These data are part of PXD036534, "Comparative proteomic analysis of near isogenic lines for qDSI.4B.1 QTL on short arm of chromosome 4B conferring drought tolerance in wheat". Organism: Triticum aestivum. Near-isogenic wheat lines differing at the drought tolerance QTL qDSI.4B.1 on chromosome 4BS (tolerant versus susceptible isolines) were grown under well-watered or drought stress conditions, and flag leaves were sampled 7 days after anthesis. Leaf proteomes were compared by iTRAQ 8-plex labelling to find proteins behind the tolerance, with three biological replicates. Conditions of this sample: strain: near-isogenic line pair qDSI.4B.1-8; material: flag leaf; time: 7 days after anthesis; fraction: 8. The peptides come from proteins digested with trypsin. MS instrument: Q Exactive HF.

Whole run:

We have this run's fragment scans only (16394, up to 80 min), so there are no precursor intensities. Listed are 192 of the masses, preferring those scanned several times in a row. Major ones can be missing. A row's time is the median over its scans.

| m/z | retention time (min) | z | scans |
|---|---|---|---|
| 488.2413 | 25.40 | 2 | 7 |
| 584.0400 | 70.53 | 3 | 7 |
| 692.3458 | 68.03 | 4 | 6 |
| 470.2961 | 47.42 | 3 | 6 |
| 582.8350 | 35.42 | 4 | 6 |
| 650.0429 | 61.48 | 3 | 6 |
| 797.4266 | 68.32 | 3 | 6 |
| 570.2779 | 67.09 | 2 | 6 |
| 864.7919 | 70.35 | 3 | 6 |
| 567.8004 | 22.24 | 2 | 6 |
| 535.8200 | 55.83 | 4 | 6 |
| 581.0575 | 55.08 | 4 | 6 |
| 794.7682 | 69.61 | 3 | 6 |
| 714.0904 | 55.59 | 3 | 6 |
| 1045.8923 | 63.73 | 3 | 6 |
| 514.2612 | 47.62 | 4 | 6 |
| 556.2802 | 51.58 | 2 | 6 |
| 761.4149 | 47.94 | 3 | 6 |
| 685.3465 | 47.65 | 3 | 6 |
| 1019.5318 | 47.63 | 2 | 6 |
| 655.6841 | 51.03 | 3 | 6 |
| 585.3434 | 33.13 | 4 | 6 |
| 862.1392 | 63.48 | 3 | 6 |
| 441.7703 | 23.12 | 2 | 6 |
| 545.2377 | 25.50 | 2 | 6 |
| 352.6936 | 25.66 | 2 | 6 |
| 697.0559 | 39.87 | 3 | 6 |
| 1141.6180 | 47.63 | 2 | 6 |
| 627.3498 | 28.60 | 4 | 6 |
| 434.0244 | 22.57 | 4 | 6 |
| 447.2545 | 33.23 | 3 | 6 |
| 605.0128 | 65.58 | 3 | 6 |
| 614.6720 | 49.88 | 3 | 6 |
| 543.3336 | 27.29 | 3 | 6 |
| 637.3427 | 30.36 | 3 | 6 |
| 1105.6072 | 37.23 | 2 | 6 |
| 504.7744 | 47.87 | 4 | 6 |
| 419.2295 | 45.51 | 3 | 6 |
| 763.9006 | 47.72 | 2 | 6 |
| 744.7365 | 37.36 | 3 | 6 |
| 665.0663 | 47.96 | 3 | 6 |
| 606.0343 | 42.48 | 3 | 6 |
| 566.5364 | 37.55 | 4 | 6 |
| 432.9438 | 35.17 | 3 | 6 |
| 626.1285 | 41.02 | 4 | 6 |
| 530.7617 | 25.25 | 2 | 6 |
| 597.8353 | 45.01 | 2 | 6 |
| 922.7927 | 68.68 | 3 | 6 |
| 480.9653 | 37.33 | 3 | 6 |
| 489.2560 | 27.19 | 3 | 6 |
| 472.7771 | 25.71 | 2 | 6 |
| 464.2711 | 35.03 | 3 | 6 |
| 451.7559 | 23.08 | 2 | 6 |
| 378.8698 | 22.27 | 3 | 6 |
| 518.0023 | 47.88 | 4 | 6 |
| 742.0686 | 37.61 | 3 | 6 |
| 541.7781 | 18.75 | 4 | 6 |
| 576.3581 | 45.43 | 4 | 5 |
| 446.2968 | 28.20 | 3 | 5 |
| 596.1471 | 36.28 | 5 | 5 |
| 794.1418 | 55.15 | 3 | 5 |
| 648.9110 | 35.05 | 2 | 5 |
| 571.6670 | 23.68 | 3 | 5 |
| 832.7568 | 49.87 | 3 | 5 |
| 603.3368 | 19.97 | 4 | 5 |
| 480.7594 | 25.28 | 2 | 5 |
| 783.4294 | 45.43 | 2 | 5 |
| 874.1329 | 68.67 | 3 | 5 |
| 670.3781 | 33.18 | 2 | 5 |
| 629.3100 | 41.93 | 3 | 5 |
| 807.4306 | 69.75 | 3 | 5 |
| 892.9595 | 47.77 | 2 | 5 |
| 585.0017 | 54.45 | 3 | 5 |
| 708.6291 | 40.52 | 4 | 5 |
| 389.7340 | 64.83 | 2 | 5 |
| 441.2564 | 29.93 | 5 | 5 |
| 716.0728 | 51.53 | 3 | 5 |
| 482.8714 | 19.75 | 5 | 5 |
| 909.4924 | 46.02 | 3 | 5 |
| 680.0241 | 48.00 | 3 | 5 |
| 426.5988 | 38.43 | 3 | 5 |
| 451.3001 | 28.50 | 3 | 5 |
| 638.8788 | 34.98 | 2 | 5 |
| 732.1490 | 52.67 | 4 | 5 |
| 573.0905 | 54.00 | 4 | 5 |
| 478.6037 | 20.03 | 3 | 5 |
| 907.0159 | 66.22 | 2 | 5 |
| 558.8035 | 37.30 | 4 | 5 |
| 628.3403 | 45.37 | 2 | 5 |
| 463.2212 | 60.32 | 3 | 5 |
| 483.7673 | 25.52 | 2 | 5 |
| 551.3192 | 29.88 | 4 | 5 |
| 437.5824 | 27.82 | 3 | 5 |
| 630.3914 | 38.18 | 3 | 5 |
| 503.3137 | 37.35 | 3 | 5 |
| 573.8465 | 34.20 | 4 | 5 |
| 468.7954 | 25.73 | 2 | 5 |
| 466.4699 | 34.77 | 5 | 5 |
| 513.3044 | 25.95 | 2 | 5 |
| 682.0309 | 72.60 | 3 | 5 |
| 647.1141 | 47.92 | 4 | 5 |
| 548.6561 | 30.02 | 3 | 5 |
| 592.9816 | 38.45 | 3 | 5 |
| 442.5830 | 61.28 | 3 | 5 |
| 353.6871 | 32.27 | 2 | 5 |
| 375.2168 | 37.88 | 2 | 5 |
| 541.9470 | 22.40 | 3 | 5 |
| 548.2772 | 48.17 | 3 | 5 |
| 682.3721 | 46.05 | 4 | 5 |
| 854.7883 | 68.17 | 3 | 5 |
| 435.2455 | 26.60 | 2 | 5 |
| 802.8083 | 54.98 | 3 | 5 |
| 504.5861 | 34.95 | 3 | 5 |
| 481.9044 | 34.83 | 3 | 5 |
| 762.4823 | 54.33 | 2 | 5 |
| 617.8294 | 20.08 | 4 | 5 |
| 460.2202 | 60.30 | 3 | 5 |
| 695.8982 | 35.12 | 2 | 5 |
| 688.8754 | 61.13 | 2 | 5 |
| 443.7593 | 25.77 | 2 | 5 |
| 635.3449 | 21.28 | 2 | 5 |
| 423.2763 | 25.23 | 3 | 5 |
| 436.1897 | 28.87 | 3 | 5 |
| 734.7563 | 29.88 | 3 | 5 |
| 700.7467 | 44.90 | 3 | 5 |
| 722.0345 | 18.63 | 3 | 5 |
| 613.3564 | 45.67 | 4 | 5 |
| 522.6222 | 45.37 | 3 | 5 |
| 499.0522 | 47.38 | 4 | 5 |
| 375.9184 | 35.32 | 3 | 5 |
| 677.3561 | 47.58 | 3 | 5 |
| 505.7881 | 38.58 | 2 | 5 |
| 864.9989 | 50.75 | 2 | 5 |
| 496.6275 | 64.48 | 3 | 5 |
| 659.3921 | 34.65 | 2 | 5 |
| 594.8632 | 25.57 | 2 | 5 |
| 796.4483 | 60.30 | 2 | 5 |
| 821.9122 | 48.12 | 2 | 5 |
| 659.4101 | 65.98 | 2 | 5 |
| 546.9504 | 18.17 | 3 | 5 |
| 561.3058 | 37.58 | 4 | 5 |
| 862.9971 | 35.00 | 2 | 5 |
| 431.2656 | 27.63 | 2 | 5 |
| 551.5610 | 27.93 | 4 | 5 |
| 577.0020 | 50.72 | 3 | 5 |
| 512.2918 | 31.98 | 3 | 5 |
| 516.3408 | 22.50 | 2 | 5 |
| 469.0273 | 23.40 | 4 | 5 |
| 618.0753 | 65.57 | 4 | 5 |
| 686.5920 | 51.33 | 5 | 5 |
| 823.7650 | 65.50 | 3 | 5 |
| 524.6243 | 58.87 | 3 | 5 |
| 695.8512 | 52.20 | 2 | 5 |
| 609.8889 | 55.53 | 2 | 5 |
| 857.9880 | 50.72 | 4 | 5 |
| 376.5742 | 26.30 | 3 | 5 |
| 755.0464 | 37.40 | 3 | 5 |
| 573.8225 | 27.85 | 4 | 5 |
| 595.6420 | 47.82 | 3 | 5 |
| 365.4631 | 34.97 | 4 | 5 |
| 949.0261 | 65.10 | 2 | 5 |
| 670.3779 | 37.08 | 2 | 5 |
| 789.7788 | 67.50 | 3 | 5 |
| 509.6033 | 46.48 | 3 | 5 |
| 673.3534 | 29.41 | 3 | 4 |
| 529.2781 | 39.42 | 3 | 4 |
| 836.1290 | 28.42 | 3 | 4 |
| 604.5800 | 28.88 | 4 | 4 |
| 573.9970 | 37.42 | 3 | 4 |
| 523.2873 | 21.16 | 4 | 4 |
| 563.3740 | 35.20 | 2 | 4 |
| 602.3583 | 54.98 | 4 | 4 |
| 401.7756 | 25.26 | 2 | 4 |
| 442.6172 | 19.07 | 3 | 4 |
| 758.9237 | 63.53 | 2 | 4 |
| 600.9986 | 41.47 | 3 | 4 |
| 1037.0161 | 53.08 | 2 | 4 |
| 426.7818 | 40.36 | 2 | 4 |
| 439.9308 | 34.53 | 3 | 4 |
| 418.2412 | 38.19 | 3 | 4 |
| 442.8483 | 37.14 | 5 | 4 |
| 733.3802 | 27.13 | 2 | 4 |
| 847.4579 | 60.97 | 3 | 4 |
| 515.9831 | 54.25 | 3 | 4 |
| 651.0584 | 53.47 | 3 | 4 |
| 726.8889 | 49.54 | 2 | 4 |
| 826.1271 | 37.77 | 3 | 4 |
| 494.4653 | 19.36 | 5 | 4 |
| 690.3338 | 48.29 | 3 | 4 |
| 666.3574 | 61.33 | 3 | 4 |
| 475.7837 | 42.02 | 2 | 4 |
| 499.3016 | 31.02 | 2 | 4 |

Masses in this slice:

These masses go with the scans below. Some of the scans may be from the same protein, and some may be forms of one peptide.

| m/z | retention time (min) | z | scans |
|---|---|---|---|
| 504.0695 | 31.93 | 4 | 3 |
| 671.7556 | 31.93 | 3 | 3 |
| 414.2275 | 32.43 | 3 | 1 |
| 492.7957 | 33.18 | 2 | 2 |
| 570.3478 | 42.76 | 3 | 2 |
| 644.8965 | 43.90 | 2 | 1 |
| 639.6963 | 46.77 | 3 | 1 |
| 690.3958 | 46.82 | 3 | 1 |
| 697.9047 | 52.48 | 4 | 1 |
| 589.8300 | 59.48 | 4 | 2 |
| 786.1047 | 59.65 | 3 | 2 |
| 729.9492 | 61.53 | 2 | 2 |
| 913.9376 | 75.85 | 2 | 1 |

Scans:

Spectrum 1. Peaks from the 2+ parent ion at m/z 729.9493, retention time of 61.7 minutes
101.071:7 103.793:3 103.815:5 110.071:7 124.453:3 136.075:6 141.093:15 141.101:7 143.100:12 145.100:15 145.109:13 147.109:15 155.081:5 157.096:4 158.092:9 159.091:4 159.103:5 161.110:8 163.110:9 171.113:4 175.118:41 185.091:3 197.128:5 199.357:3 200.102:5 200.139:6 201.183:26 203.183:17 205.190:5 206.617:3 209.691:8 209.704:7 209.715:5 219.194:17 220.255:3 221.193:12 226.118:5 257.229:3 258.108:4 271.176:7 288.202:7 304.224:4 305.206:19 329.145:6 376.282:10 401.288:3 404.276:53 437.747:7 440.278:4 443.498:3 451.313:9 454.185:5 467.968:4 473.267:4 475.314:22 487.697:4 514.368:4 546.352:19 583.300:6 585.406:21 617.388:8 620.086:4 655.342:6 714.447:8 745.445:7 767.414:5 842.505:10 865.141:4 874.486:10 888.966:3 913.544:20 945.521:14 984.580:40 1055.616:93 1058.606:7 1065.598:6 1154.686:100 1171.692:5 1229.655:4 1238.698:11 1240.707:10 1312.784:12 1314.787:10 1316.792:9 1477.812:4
Plausible peptides:
1. (itraq8)-VAAAQEALLLR - 99%
Peak annotations:
175.118  y1
288.202  y2
401.288  y3
514.368  y4
585.406  y5
714.447  y6
842.505  y7
913.544  y8
984.580  y9
1055.616  y10
404.276  b1
475.314  b2
546.352  b3
617.388  b4
745.445  b5
874.486  b6
945.521  b7
1058.606  b8
1171.692  b9
158.092  y1-NH3
271.176  y2-NH3
376.282  a1
200.102  int(AQ)
258.108  int(QE)
329.145  int(AQE)
101.071  immonium Q

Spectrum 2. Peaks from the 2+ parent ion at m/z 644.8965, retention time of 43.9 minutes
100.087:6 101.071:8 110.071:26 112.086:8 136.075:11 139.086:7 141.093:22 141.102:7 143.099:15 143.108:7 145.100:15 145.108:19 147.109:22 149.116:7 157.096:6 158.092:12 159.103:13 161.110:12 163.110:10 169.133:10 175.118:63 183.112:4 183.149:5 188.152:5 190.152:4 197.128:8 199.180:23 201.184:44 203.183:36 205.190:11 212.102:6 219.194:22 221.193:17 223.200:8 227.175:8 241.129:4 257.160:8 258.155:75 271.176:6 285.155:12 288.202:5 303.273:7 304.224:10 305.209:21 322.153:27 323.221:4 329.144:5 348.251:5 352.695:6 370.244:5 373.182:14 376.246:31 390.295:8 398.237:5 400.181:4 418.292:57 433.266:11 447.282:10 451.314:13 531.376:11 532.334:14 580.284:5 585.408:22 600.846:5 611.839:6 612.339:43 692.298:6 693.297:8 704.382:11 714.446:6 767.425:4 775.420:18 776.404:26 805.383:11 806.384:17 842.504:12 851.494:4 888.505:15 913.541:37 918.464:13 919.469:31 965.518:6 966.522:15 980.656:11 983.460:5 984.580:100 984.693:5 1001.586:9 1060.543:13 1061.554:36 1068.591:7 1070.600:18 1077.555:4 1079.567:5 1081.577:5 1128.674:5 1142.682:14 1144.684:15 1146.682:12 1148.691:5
Compared with scan 1, the neutral mass is about 170.11 Da lighter. The peaks in common include scan 1's y1, y2, y5, y6, y7 and y8. Shifted by that mass: that scan's b3 to 376.246 (b1 here), b4 to 447.282 (b2 here), b6 to 704.382 (b4 here), b7 to 775.420 (b5 here), b8 to 888.505 (b6 here).
Plausible peptides:
1. (itraq8)-AAQEALLLR - 99%
Peak annotations:
175.118  y1
288.202  y2
585.408  y5
714.446  y6
842.504  y7
913.541  y8
376.246  b1
447.282  b2
704.382  b4
775.420  b5
888.505  b6
1001.586  b7
158.092  y1-NH3
271.176  y2-NH3
348.251  a1
329.144  int(AQE)
400.181  int(AQEA)
101.071  immonium Q
112.086  immonium R-NH3
305.209  whole tag

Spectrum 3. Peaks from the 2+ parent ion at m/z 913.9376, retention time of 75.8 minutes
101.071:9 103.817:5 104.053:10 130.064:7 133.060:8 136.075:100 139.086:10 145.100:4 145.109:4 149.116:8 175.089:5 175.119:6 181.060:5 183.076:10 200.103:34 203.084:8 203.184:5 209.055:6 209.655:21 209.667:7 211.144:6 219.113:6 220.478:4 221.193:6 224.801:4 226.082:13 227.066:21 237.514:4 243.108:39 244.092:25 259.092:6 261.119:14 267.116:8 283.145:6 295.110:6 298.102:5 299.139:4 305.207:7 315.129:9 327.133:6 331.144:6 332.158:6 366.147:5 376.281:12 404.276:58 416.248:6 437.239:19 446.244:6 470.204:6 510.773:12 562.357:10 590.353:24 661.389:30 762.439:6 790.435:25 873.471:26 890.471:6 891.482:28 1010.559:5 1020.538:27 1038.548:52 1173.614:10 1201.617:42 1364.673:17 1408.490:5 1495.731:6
Plausible peptides:
1. (itraq8)-VWAETFYYMAQN - 99%
Peak annotations:
133.060  y1
261.119  y2
332.158  y3
404.276  b1
590.353  b2
661.389  b3
790.435  b4
891.482  b5
1038.548  b6
1201.617  b7
1364.673  b8
1495.731  b9
243.108  y2-H2O
244.092  y2-NH3
315.129  y3-NH3
873.471  b5-H2O
1020.538  b6-H2O
376.281  a1
562.357  a2
762.439  a4
1010.559  a6
1173.614  a7
175.089  int(MA-CO)
200.103  int(AQ)
203.084  int(MA)
267.116  int(YM-CO)
295.110  int(YM)
299.139  int(YY-CO)
327.133  int(YY)
331.144  int(MAQ)
366.147  int(YMA)
101.071  immonium Q
104.053  immonium M
136.075  immonium Y

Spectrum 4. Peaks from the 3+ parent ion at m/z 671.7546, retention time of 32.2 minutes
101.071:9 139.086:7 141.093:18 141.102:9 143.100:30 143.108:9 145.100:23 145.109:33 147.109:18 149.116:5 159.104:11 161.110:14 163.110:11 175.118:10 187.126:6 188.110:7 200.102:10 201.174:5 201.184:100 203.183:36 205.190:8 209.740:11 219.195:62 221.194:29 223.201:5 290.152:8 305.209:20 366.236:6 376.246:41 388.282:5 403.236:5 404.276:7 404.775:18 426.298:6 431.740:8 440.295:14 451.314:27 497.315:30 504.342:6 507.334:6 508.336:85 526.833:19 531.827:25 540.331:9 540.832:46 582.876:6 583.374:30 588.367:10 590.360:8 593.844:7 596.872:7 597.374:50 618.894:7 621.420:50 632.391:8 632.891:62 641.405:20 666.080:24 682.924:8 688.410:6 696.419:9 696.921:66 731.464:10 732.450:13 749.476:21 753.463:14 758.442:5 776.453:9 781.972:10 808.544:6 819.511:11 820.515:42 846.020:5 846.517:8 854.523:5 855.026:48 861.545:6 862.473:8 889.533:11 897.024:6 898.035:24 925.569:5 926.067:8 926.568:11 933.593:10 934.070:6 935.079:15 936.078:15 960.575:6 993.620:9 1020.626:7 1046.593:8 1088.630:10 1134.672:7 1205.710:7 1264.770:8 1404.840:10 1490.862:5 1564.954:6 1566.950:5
Plausible peptides:
1. (itraq8)-AK(itraq8)ANSLAQLGK(itraq8) - 99%
Peak annotations:
451.314  y1
508.336  y2
621.420  y3
749.476  y4
820.515  y5
933.593  y6
1020.626  y7
1134.672  y8
1205.710  y9
819.511  y10^2
376.246  b1
808.544  b2
404.775  b2^2
440.295  b3^2
993.620  b4
497.315  b4^2
540.832  b5^2
597.374  b6^2
1264.770  b7
632.891  b7^2
696.921  b8^2
753.463  b9^2
781.972  b10^2
731.464  y4-H2O
732.450  y4-NH3
531.827  b5-H2O^2
588.367  b6-H2O^2
688.410  b8-NH3^2
666.080  parent-NH3^3
200.102  int(AQ)
504.342  int(K(itraq8)A)
101.071  immonium Q
305.209  whole tag

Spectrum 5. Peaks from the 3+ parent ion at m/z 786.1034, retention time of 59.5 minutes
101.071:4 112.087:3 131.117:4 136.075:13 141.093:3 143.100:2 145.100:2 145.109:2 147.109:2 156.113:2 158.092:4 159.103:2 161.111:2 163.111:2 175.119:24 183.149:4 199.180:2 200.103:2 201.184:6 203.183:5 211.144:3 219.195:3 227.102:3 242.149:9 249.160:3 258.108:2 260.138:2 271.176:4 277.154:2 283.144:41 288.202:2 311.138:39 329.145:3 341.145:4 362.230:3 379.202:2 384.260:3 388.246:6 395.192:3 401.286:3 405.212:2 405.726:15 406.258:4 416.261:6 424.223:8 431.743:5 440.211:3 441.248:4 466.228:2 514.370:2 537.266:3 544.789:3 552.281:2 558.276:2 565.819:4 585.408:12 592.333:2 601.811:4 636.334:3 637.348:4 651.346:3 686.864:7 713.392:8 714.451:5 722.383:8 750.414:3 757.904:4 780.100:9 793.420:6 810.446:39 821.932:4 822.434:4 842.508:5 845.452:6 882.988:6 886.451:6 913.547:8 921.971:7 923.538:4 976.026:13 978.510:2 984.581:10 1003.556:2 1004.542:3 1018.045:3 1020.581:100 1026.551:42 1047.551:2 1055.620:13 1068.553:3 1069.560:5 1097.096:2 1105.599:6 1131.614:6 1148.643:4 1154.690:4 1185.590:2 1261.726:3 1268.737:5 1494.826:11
Compared with scan 1, this peptide measures about 897.40 Da heavier. Recurring here: scan 1's y3, y4, y5, y6, y7, y8, y9 and y10.
Plausible peptides:
1. (itraq8)-TWGGRPENVAAAQEALLLR - 99%
Peak annotations:
175.119  y1
288.202  y2
401.286  y3
514.370  y4
585.408  y5
714.451  y6
842.508  y7
913.547  y8
984.581  y9
1055.620  y10
1154.690  y11
1268.737  y12
1494.826  y14
882.988  y17^2
976.026  y18^2
406.258  b1
592.333  b2
431.743  b5^2
544.789  b7^2
601.811  b8^2
651.346  b9^2
686.864  b10^2
722.383  b11^2
757.904  b12^2
821.932  b13^2
886.451  b14^2
921.971  b15^2
978.510  b16^2
158.092  y1-NH3
271.176  y2-NH3
384.260  y3-NH3
845.452  b5-NH3
1185.590  b8-NH3
1026.551  b17-NH3^2
780.100  parent-H2O^3
242.149  int(VAA)
329.145  int(AQE)
341.145  int(PEN)
440.211  int(PENV)
101.071  immonium Q
112.087  immonium R-NH3
822.434  b13^2 M+1

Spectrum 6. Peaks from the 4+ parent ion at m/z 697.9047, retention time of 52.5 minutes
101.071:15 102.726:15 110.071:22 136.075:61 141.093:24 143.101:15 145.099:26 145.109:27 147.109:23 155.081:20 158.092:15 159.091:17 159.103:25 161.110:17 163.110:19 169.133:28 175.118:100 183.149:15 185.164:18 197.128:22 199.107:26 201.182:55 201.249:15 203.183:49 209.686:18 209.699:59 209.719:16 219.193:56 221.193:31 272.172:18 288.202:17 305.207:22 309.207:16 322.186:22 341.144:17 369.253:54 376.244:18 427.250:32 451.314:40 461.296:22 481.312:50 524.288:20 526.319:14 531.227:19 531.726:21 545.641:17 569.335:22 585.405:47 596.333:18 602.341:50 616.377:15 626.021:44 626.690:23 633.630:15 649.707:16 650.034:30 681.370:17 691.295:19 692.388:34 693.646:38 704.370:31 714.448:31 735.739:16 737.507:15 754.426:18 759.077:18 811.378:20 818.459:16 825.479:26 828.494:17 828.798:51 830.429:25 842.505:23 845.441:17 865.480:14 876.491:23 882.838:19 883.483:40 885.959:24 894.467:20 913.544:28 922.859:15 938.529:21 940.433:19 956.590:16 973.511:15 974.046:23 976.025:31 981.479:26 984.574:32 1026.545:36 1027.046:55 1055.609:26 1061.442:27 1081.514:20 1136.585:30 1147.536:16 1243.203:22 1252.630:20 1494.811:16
Relative to scan 5, this peptide measures about 432.30 Da heavier. The peaks in common include scan 5's y5, y6, y7, y8, y9, y10, y14 and y18^2. Shifted by that mass, divided by the ion's charge: scan 5's b11^2 to 938.529 (b12^2 here), b12^2 to 974.046 (b13^2 here).
Plausible peptides:
1. (itraq8)-K(itraq8)TWGGRPENVAAAQEALLLR - 99%
Peak annotations:
175.118  y1
288.202  y2
585.405  y5
714.448  y6
842.505  y7
913.544  y8
984.574  y9
1055.609  y10
1494.811  y14
976.025  y18^2
1026.545  y19^2
737.507  b1
369.253  b1^2
545.641  b9^3
602.341  b11^3
938.529  b12^2
626.021  b12^3
974.046  b13^2
649.707  b13^3
692.388  b14^3
759.077  b16^3
158.092  y1-NH3
825.479  y7-NH3
569.335  y11-NH3^2
693.646  parent-NH3^4
341.144  int(PEN)
427.250  int(EALL)
101.071  immonium Q
159.091  immonium W
1027.046  y19^2 M+1

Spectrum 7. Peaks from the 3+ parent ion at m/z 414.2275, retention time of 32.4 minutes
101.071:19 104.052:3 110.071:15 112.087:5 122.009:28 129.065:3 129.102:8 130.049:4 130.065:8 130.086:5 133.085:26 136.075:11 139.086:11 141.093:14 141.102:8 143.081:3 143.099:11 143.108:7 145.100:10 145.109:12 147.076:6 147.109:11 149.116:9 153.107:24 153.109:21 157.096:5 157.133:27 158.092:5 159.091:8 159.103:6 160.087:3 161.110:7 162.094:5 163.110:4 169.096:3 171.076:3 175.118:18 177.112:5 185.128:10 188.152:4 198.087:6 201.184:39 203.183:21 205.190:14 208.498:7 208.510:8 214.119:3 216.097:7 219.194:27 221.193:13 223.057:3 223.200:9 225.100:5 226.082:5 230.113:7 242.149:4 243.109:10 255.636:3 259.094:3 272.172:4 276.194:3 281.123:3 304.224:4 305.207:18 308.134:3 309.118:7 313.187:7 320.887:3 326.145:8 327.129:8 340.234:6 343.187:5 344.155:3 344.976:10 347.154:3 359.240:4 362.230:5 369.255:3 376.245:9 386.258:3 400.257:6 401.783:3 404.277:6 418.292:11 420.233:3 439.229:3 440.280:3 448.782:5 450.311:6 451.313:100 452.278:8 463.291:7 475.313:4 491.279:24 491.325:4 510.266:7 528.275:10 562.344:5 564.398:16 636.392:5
Plausible peptides:
1. ALQNTC(mmts)LK(itraq8) - 98%
Peak annotations:
451.313  y1
564.398  y2
185.128  b2
313.187  b3
528.275  b5
510.266  b5-H2O
157.133  a2
101.071  immonium Q

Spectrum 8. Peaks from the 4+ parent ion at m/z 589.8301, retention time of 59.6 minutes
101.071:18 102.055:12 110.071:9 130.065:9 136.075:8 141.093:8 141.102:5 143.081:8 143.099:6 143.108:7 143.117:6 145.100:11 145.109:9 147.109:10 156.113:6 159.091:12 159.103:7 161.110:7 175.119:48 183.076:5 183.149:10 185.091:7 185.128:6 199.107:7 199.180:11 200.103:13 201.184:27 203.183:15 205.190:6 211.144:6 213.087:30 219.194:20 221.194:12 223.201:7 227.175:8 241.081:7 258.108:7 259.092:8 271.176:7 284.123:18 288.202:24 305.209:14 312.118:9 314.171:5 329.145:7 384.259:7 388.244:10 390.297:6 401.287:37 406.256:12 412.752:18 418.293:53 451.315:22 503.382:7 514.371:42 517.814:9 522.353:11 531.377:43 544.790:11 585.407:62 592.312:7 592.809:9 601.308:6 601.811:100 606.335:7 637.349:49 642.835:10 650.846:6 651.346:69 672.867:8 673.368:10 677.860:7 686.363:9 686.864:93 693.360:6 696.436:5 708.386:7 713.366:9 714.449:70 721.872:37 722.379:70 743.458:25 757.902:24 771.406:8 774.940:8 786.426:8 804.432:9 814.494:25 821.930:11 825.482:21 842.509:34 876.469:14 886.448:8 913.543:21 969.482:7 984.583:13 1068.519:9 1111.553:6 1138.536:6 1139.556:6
The same neutral mass as scan 5, in a different charge state and at about the same time. The peaks in common include scan 5's y2, y3, y4, y5, y6, y7, y8 and y9.
Plausible peptides:
1. (itraq8)-TWGGRPENVAAAQEALLLR - 99%
Peak annotations:
175.119  y1
288.202  y2
401.287  y3
514.371  y4
585.407  y5
714.449  y6
842.509  y7
913.543  y8
984.583  y9
406.256  b1
544.790  b7^2
601.811  b8^2
651.346  b9^2
686.864  b10^2
722.379  b11^2
757.902  b12^2
821.930  b13^2
886.448  b14^2
271.176  y2-NH3
384.259  y3-NH3
696.436  y6-H2O
825.482  y7-NH3
412.752  y7-H2O^2
592.809  b8-H2O^2
642.835  b9-NH3^2
677.860  b10-H2O^2
143.081  int(AA)
185.128  int(AL)
199.180  int(LL-CO)
200.103  int(AQ)
227.175  int(LL)
258.108  int(QE)
314.171  int(EAL)
329.145  int(AQE)
101.071  immonium Q
102.055  immonium E
159.091  immonium W
305.209  whole tag

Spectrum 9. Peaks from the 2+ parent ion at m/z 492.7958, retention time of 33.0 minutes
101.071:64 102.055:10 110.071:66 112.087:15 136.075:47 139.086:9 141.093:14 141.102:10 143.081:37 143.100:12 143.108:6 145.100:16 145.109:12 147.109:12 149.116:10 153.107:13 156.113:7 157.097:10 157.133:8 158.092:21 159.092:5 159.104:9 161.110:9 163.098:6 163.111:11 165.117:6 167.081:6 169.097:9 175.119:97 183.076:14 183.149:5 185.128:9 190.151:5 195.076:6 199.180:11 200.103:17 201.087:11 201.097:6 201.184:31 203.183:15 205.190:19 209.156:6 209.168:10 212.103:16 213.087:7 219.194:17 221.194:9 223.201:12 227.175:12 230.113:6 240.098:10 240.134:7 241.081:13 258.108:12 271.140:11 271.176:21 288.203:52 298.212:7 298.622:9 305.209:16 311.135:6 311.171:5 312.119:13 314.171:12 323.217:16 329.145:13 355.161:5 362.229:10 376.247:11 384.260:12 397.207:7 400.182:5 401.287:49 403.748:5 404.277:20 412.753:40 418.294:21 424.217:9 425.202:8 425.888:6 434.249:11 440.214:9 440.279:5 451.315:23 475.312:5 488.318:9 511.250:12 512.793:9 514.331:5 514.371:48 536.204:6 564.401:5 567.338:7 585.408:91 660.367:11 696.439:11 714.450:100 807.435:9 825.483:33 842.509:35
Compared with scan 2, this peptide measures about 304.20 Da lighter. Recurring here: scan 2's y1, y2, y5, y6 and y7. Shifted by that mass: that scan's b2 to 143.081, b4 to 400.182.
Plausible peptides:
1. AAQEALLLR - 99%
Peak annotations:
175.119  y1
288.203  y2
401.287  y3
514.371  y4
585.408  y5
714.450  y6
842.509  y7
143.081  b2
271.140  b3
400.182  b4
158.092  y1-NH3
271.176  y2-NH3
384.260  y3-NH3
696.439  y6-H2O
825.483  y7-NH3
412.753  y7-H2O^2
298.212  int(ALL)
311.135  int(AQE-H2O)
314.171  int(EAL)
329.145  int(AQE)
101.071  immonium Q
102.055  immonium E
112.087  immonium R-NH3

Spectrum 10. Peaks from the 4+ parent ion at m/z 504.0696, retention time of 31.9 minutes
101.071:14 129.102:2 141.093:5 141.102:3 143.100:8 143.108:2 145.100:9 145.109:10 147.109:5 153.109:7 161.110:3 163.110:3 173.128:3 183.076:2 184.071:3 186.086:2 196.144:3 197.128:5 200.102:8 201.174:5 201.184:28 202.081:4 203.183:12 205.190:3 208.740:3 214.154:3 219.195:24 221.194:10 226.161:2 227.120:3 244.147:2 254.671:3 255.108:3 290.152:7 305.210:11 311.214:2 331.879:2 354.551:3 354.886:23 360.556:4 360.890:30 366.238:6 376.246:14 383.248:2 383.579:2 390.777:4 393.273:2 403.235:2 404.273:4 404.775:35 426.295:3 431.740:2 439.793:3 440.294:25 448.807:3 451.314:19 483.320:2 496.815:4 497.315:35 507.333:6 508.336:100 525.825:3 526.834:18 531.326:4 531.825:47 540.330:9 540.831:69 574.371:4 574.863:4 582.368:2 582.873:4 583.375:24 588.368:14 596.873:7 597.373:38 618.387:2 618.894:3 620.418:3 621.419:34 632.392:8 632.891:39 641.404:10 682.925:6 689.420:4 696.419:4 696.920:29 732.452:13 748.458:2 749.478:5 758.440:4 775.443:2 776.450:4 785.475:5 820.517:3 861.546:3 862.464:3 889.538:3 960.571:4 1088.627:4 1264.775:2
The same neutral mass as scan 4, at another charge and at about the same time. Recurring here: scan 4's b7, b7^2, b8^2, y1, y2, y3, y4 and y5.
Plausible peptides:
1. (itraq8)-AK(itraq8)ANSLAQLGK(itraq8) - 99%
Peak annotations:
451.314  y1
226.161  y1^2
508.336  y2
254.671  y2^2
621.419  y3
311.214  y3^2
749.478  y4
820.517  y5
376.246  b1
404.775  b2^2
440.294  b3^2
497.315  b4^2
540.831  b5^2
597.373  b6^2
1264.775  b7
632.891  b7^2
696.920  b8^2
732.452  y4-NH3
531.825  b5-H2O^2
588.368  b6-H2O^2
184.071  int(NS-H2O)
186.086  int(AN)
200.102  int(AQ)
202.081  int(NS)
618.387  int(K(itraq8)AN)
101.071  immonium Q
305.210  whole tag

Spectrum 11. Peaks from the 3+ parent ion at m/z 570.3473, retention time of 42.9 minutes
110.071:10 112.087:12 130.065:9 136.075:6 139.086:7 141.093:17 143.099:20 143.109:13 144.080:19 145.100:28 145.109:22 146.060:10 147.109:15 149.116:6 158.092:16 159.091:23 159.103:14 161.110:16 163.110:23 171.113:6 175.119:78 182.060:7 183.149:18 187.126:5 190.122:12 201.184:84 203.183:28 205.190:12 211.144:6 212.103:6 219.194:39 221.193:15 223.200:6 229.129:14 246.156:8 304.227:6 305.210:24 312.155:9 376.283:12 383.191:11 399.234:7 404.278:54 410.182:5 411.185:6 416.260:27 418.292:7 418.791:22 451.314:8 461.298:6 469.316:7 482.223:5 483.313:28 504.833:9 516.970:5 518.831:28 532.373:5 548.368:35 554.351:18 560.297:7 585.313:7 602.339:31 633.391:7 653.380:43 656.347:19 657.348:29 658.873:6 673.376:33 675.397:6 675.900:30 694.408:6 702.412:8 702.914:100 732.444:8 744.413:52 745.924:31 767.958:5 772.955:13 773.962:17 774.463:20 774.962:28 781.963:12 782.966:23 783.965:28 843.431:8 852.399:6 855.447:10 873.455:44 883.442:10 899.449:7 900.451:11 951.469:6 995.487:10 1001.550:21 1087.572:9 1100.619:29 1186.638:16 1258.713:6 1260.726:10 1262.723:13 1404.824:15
Plausible peptides:
1. (itraq8)-VK(itraq8)EAAWGLAR - 99%
Peak annotations:
175.119  y1
246.156  y2
416.260  y4
602.339  y5
673.376  y6
744.413  y7
873.455  y8
653.380  y9^2
404.278  b1
418.791  b2^2
483.313  b3^2
518.831  b4^2
554.351  b5^2
675.900  b7^2
732.444  b8^2
767.958  b9^2
158.092  y1-NH3
229.129  y2-NH3
399.234  y4-NH3
585.313  y5-NH3
656.347  y6-NH3
855.447  y8-H2O
376.283  a1
112.087  immonium R-NH3
159.091  immonium W
305.210  whole tag

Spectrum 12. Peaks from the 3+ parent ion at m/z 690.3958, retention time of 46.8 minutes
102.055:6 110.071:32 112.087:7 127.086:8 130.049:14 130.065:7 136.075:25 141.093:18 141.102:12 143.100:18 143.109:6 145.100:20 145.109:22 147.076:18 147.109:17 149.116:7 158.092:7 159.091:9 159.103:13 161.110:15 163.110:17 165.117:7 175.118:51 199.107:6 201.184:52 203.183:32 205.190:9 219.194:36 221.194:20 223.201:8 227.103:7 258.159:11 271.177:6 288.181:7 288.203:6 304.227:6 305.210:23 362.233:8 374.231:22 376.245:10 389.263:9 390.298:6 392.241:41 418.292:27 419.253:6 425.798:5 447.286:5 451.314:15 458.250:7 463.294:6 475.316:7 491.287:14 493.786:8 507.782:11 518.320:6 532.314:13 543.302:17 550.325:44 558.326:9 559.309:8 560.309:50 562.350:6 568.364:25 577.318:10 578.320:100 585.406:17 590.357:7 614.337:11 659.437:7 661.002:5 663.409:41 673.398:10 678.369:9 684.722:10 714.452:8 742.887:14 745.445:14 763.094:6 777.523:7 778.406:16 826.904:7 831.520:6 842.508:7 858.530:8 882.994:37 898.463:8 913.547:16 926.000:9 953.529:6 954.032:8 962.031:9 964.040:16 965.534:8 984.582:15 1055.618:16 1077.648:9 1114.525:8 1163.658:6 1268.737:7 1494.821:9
Against scan 5, the neutral mass is about 287.12 Da lighter. Recurring here: scan 5's y5, y6, y7, y8, y9, y10, y12 and y14. Moved by the same mass, divided by the ion's charge: scan 5's b5^2 to 288.181 (b3^2 here), b8^2 to 458.250 (b6^2 here), b9^2 to 507.782 (b7^2 here), b10^2 to 543.302 (b8^2 here), b12^2 to 614.337 (b10^2 here).
Plausible peptides:
1. (itraq8)-GGRPENVAAAQEALLLR - 99%
Peak annotations:
175.118  y1
288.203  y2
585.406  y5
714.452  y6
842.508  y7
913.547  y8
984.582  y9
1055.618  y10
1268.737  y12
1494.821  y14
362.233  b1
419.253  b2
288.181  b3^2
458.250  b6^2
507.782  b7^2
543.302  b8^2
614.337  b10^2
678.369  b11^2
742.887  b12^2
778.406  b13^2
158.092  y1-NH3
271.177  y2-NH3
558.326  b3-NH3
898.463  b6-NH3
684.722  parent-NH3^3
102.055  immonium E
112.087  immonium R-NH3
305.210  whole tag

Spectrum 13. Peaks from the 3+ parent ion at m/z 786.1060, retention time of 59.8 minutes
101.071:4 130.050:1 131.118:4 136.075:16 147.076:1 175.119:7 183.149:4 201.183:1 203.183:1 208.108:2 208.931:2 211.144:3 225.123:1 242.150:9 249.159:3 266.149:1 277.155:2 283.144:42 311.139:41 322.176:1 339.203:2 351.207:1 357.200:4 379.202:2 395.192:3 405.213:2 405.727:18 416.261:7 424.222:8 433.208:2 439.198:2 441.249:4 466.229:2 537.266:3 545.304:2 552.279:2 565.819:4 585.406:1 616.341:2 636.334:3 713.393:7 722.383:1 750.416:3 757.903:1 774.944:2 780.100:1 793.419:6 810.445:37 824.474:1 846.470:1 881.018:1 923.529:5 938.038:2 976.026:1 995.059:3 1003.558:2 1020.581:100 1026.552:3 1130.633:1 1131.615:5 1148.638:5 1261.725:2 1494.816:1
The same neutral mass as scan 8, at another charge and at about the same time. Shared peaks include that scan's b11^2, b12^2, y1 and y5.
Plausible peptides:
1. (itraq8)-TWGGRPENVAAAQEALLLR - 90%
Peak annotations:
175.119  y1
585.406  y5
1494.816  y14
976.026  y18^2
722.383  b11^2
757.903  b12^2
780.100  parent-H2O^3
101.071  immonium Q

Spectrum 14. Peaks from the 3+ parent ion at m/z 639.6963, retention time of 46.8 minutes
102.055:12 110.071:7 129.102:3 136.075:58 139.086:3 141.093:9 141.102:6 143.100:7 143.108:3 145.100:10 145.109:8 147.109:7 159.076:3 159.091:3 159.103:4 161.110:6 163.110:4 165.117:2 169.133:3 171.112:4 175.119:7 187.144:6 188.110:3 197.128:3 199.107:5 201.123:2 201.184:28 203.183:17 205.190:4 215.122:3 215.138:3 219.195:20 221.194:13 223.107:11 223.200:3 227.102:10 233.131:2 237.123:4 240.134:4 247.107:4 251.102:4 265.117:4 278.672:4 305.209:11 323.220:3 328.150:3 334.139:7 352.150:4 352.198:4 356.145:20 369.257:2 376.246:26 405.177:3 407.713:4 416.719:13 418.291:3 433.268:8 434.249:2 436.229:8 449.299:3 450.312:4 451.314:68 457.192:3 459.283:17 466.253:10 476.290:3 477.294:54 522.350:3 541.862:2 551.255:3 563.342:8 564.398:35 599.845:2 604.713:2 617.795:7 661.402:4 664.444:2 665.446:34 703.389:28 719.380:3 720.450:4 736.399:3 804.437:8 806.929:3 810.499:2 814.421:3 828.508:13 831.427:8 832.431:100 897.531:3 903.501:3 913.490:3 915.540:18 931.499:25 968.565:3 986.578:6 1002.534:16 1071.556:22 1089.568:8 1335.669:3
Plausible peptides:
1. (itraq8)-ATPEEVASYTLK(itraq8) - 99%
Peak annotations:
451.314  y1
564.398  y2
665.446  y3
828.508  y4
915.540  y5
986.578  y6
376.246  b1
477.294  b2
703.389  b4
832.431  b5
931.499  b6
1002.534  b7
1089.568  b8
810.499  y4-H2O
897.531  y5-H2O
968.565  y6-H2O
459.283  b2-H2O
814.421  b5-H2O
913.490  b6-H2O
1071.556  b8-H2O
1335.669  b10-H2O
449.299  a2
804.437  a5
903.501  a6
159.076  int(AS)
171.112  int(VA)
187.144  int(TL-CO)
197.128  int(TL-H2O)
199.107  int(TP)
215.138  int(TL)
223.107  int(SY-CO)
227.102  int(PE)
237.123  int(YT-CO)
247.107  int(YT-H2O)
251.102  int(SY)
265.117  int(YT)
328.150  int(TPE)
334.139  int(SYT-H2O)
352.150  int(SYT)
356.145  int(PEE)
457.192  int(TPEE)
102.055  immonium E
136.075  immonium Y
305.209  whole tag

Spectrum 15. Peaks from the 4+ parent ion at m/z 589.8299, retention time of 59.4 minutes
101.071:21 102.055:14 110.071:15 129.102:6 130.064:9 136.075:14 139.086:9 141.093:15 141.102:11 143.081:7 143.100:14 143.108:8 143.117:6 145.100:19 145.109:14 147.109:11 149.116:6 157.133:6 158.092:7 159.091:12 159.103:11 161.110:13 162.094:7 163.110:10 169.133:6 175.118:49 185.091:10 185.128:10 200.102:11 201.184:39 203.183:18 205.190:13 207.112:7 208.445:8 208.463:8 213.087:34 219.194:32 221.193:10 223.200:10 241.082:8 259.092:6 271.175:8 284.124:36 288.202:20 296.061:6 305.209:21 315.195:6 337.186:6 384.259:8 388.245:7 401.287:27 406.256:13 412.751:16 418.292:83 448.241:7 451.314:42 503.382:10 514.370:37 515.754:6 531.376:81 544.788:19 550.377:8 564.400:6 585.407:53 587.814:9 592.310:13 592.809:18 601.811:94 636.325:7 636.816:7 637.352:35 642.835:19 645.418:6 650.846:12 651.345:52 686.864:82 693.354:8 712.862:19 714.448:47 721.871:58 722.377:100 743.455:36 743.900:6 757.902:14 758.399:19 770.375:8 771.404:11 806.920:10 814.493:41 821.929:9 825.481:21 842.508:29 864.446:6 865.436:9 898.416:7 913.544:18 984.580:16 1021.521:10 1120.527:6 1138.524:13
Same precursor as scan 8 and at about the same time. The peaks in common include scan 8's y2, y3, y4, y5, y6, y7, y8 and y9.
Plausible peptides:
1. (itraq8)-TWGGRPENVAAAQEALLLR - 99%
Peak annotations:
175.118  y1
288.202  y2
401.287  y3
514.370  y4
585.407  y5
714.448  y6
842.508  y7
913.544  y8
984.580  y9
406.256  b1
544.788  b7^2
601.811  b8^2
651.345  b9^2
686.864  b10^2
722.377  b11^2
757.902  b12^2
821.929  b13^2
158.092  y1-NH3
271.175  y2-NH3
384.259  y3-NH3
825.481  y7-NH3
412.751  y7-H2O^2
592.809  b8-H2O^2
642.835  b9-NH3^2
143.081  int(AA)
157.133  int(AL-CO)
185.128  int(AL)
200.102  int(AQ)
101.071  immonium Q
102.055  immonium E
159.091  immonium W
305.209  whole tag
758.399  b12^2 M+1

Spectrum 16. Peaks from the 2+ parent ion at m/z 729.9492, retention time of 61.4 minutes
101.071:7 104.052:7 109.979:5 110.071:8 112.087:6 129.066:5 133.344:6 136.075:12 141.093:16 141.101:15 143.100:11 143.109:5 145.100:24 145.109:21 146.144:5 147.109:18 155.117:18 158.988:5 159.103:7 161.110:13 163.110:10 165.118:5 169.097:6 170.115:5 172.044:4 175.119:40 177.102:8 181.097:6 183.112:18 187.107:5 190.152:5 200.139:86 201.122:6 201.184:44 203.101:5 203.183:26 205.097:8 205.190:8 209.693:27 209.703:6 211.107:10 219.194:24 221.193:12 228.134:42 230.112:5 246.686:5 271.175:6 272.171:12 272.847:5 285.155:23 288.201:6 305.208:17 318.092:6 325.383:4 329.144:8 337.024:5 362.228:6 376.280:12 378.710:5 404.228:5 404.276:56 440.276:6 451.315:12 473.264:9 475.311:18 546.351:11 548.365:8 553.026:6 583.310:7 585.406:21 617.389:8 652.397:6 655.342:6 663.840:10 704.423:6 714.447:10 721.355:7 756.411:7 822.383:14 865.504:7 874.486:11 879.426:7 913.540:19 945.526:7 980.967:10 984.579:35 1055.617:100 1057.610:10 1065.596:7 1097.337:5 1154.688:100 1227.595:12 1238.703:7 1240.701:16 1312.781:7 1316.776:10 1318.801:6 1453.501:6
The same precursor as scan 1 and at about the same time. The peaks in common include that scan's b7, y1, y2, y5, y6, y8, y9 and y10.
Plausible peptides:
1. (itraq8)-VAAAQEALLLR - 99%
Peak annotations:
175.119  y1
288.201  y2
585.406  y5
714.447  y6
913.540  y8
984.579  y9
1055.617  y10
404.276  b1
475.311  b2
546.351  b3
617.389  b4
874.486  b6
945.526  b7
271.175  y2-NH3
376.280  a1
329.144  int(AQE)
101.071  immonium Q
112.087  immonium R-NH3
305.208  whole tag

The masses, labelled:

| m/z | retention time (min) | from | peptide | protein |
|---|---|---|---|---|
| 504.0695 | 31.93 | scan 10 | (itraq8)-AK(itraq8)ANSLAQLGK(itraq8) | FBA6 |
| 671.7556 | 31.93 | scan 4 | (itraq8)-AK(itraq8)ANSLAQLGK(itraq8) | FBA6 |
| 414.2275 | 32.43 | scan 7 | ALQNTC(mmts)LK(itraq8) | FBA6 |
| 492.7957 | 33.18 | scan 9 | AAQEALLLR | FBA6 |
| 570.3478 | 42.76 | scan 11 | (itraq8)-VK(itraq8)EAAWGLAR | FBA6 |
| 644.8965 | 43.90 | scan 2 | (itraq8)-AAQEALLLR | FBA6 |
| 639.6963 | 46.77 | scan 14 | (itraq8)-ATPEEVASYTLK(itraq8) | FBA6 |
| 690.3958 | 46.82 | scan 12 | (itraq8)-GGRPENVAAAQEALLLR | FBA6 |
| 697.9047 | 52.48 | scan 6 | (itraq8)-K(itraq8)TWGGRPENVAAAQEALLLR | FBA6 |
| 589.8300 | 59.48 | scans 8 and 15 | (itraq8)-TWGGRPENVAAAQEALLLR | FBA6 |
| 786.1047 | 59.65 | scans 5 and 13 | (itraq8)-TWGGRPENVAAAQEALLLR | FBA6 |
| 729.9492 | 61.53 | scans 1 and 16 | (itraq8)-VAAAQEALLLR | FBA6 |
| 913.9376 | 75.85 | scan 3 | (itraq8)-VWAETFYYMAQN | FBA6 |

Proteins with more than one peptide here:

- Scans 1, 2, 3, 4, 5, 6, 7, 8, 9, 10, 11, 12, 13, 14, 15 and 16: 10 peptides of Fructose-bisphosphate aldolase (FBA6, A0A9R1GUC0). These scans cover residues 191-200, 236-247, 271-282 and 330-367 of its 388 residues.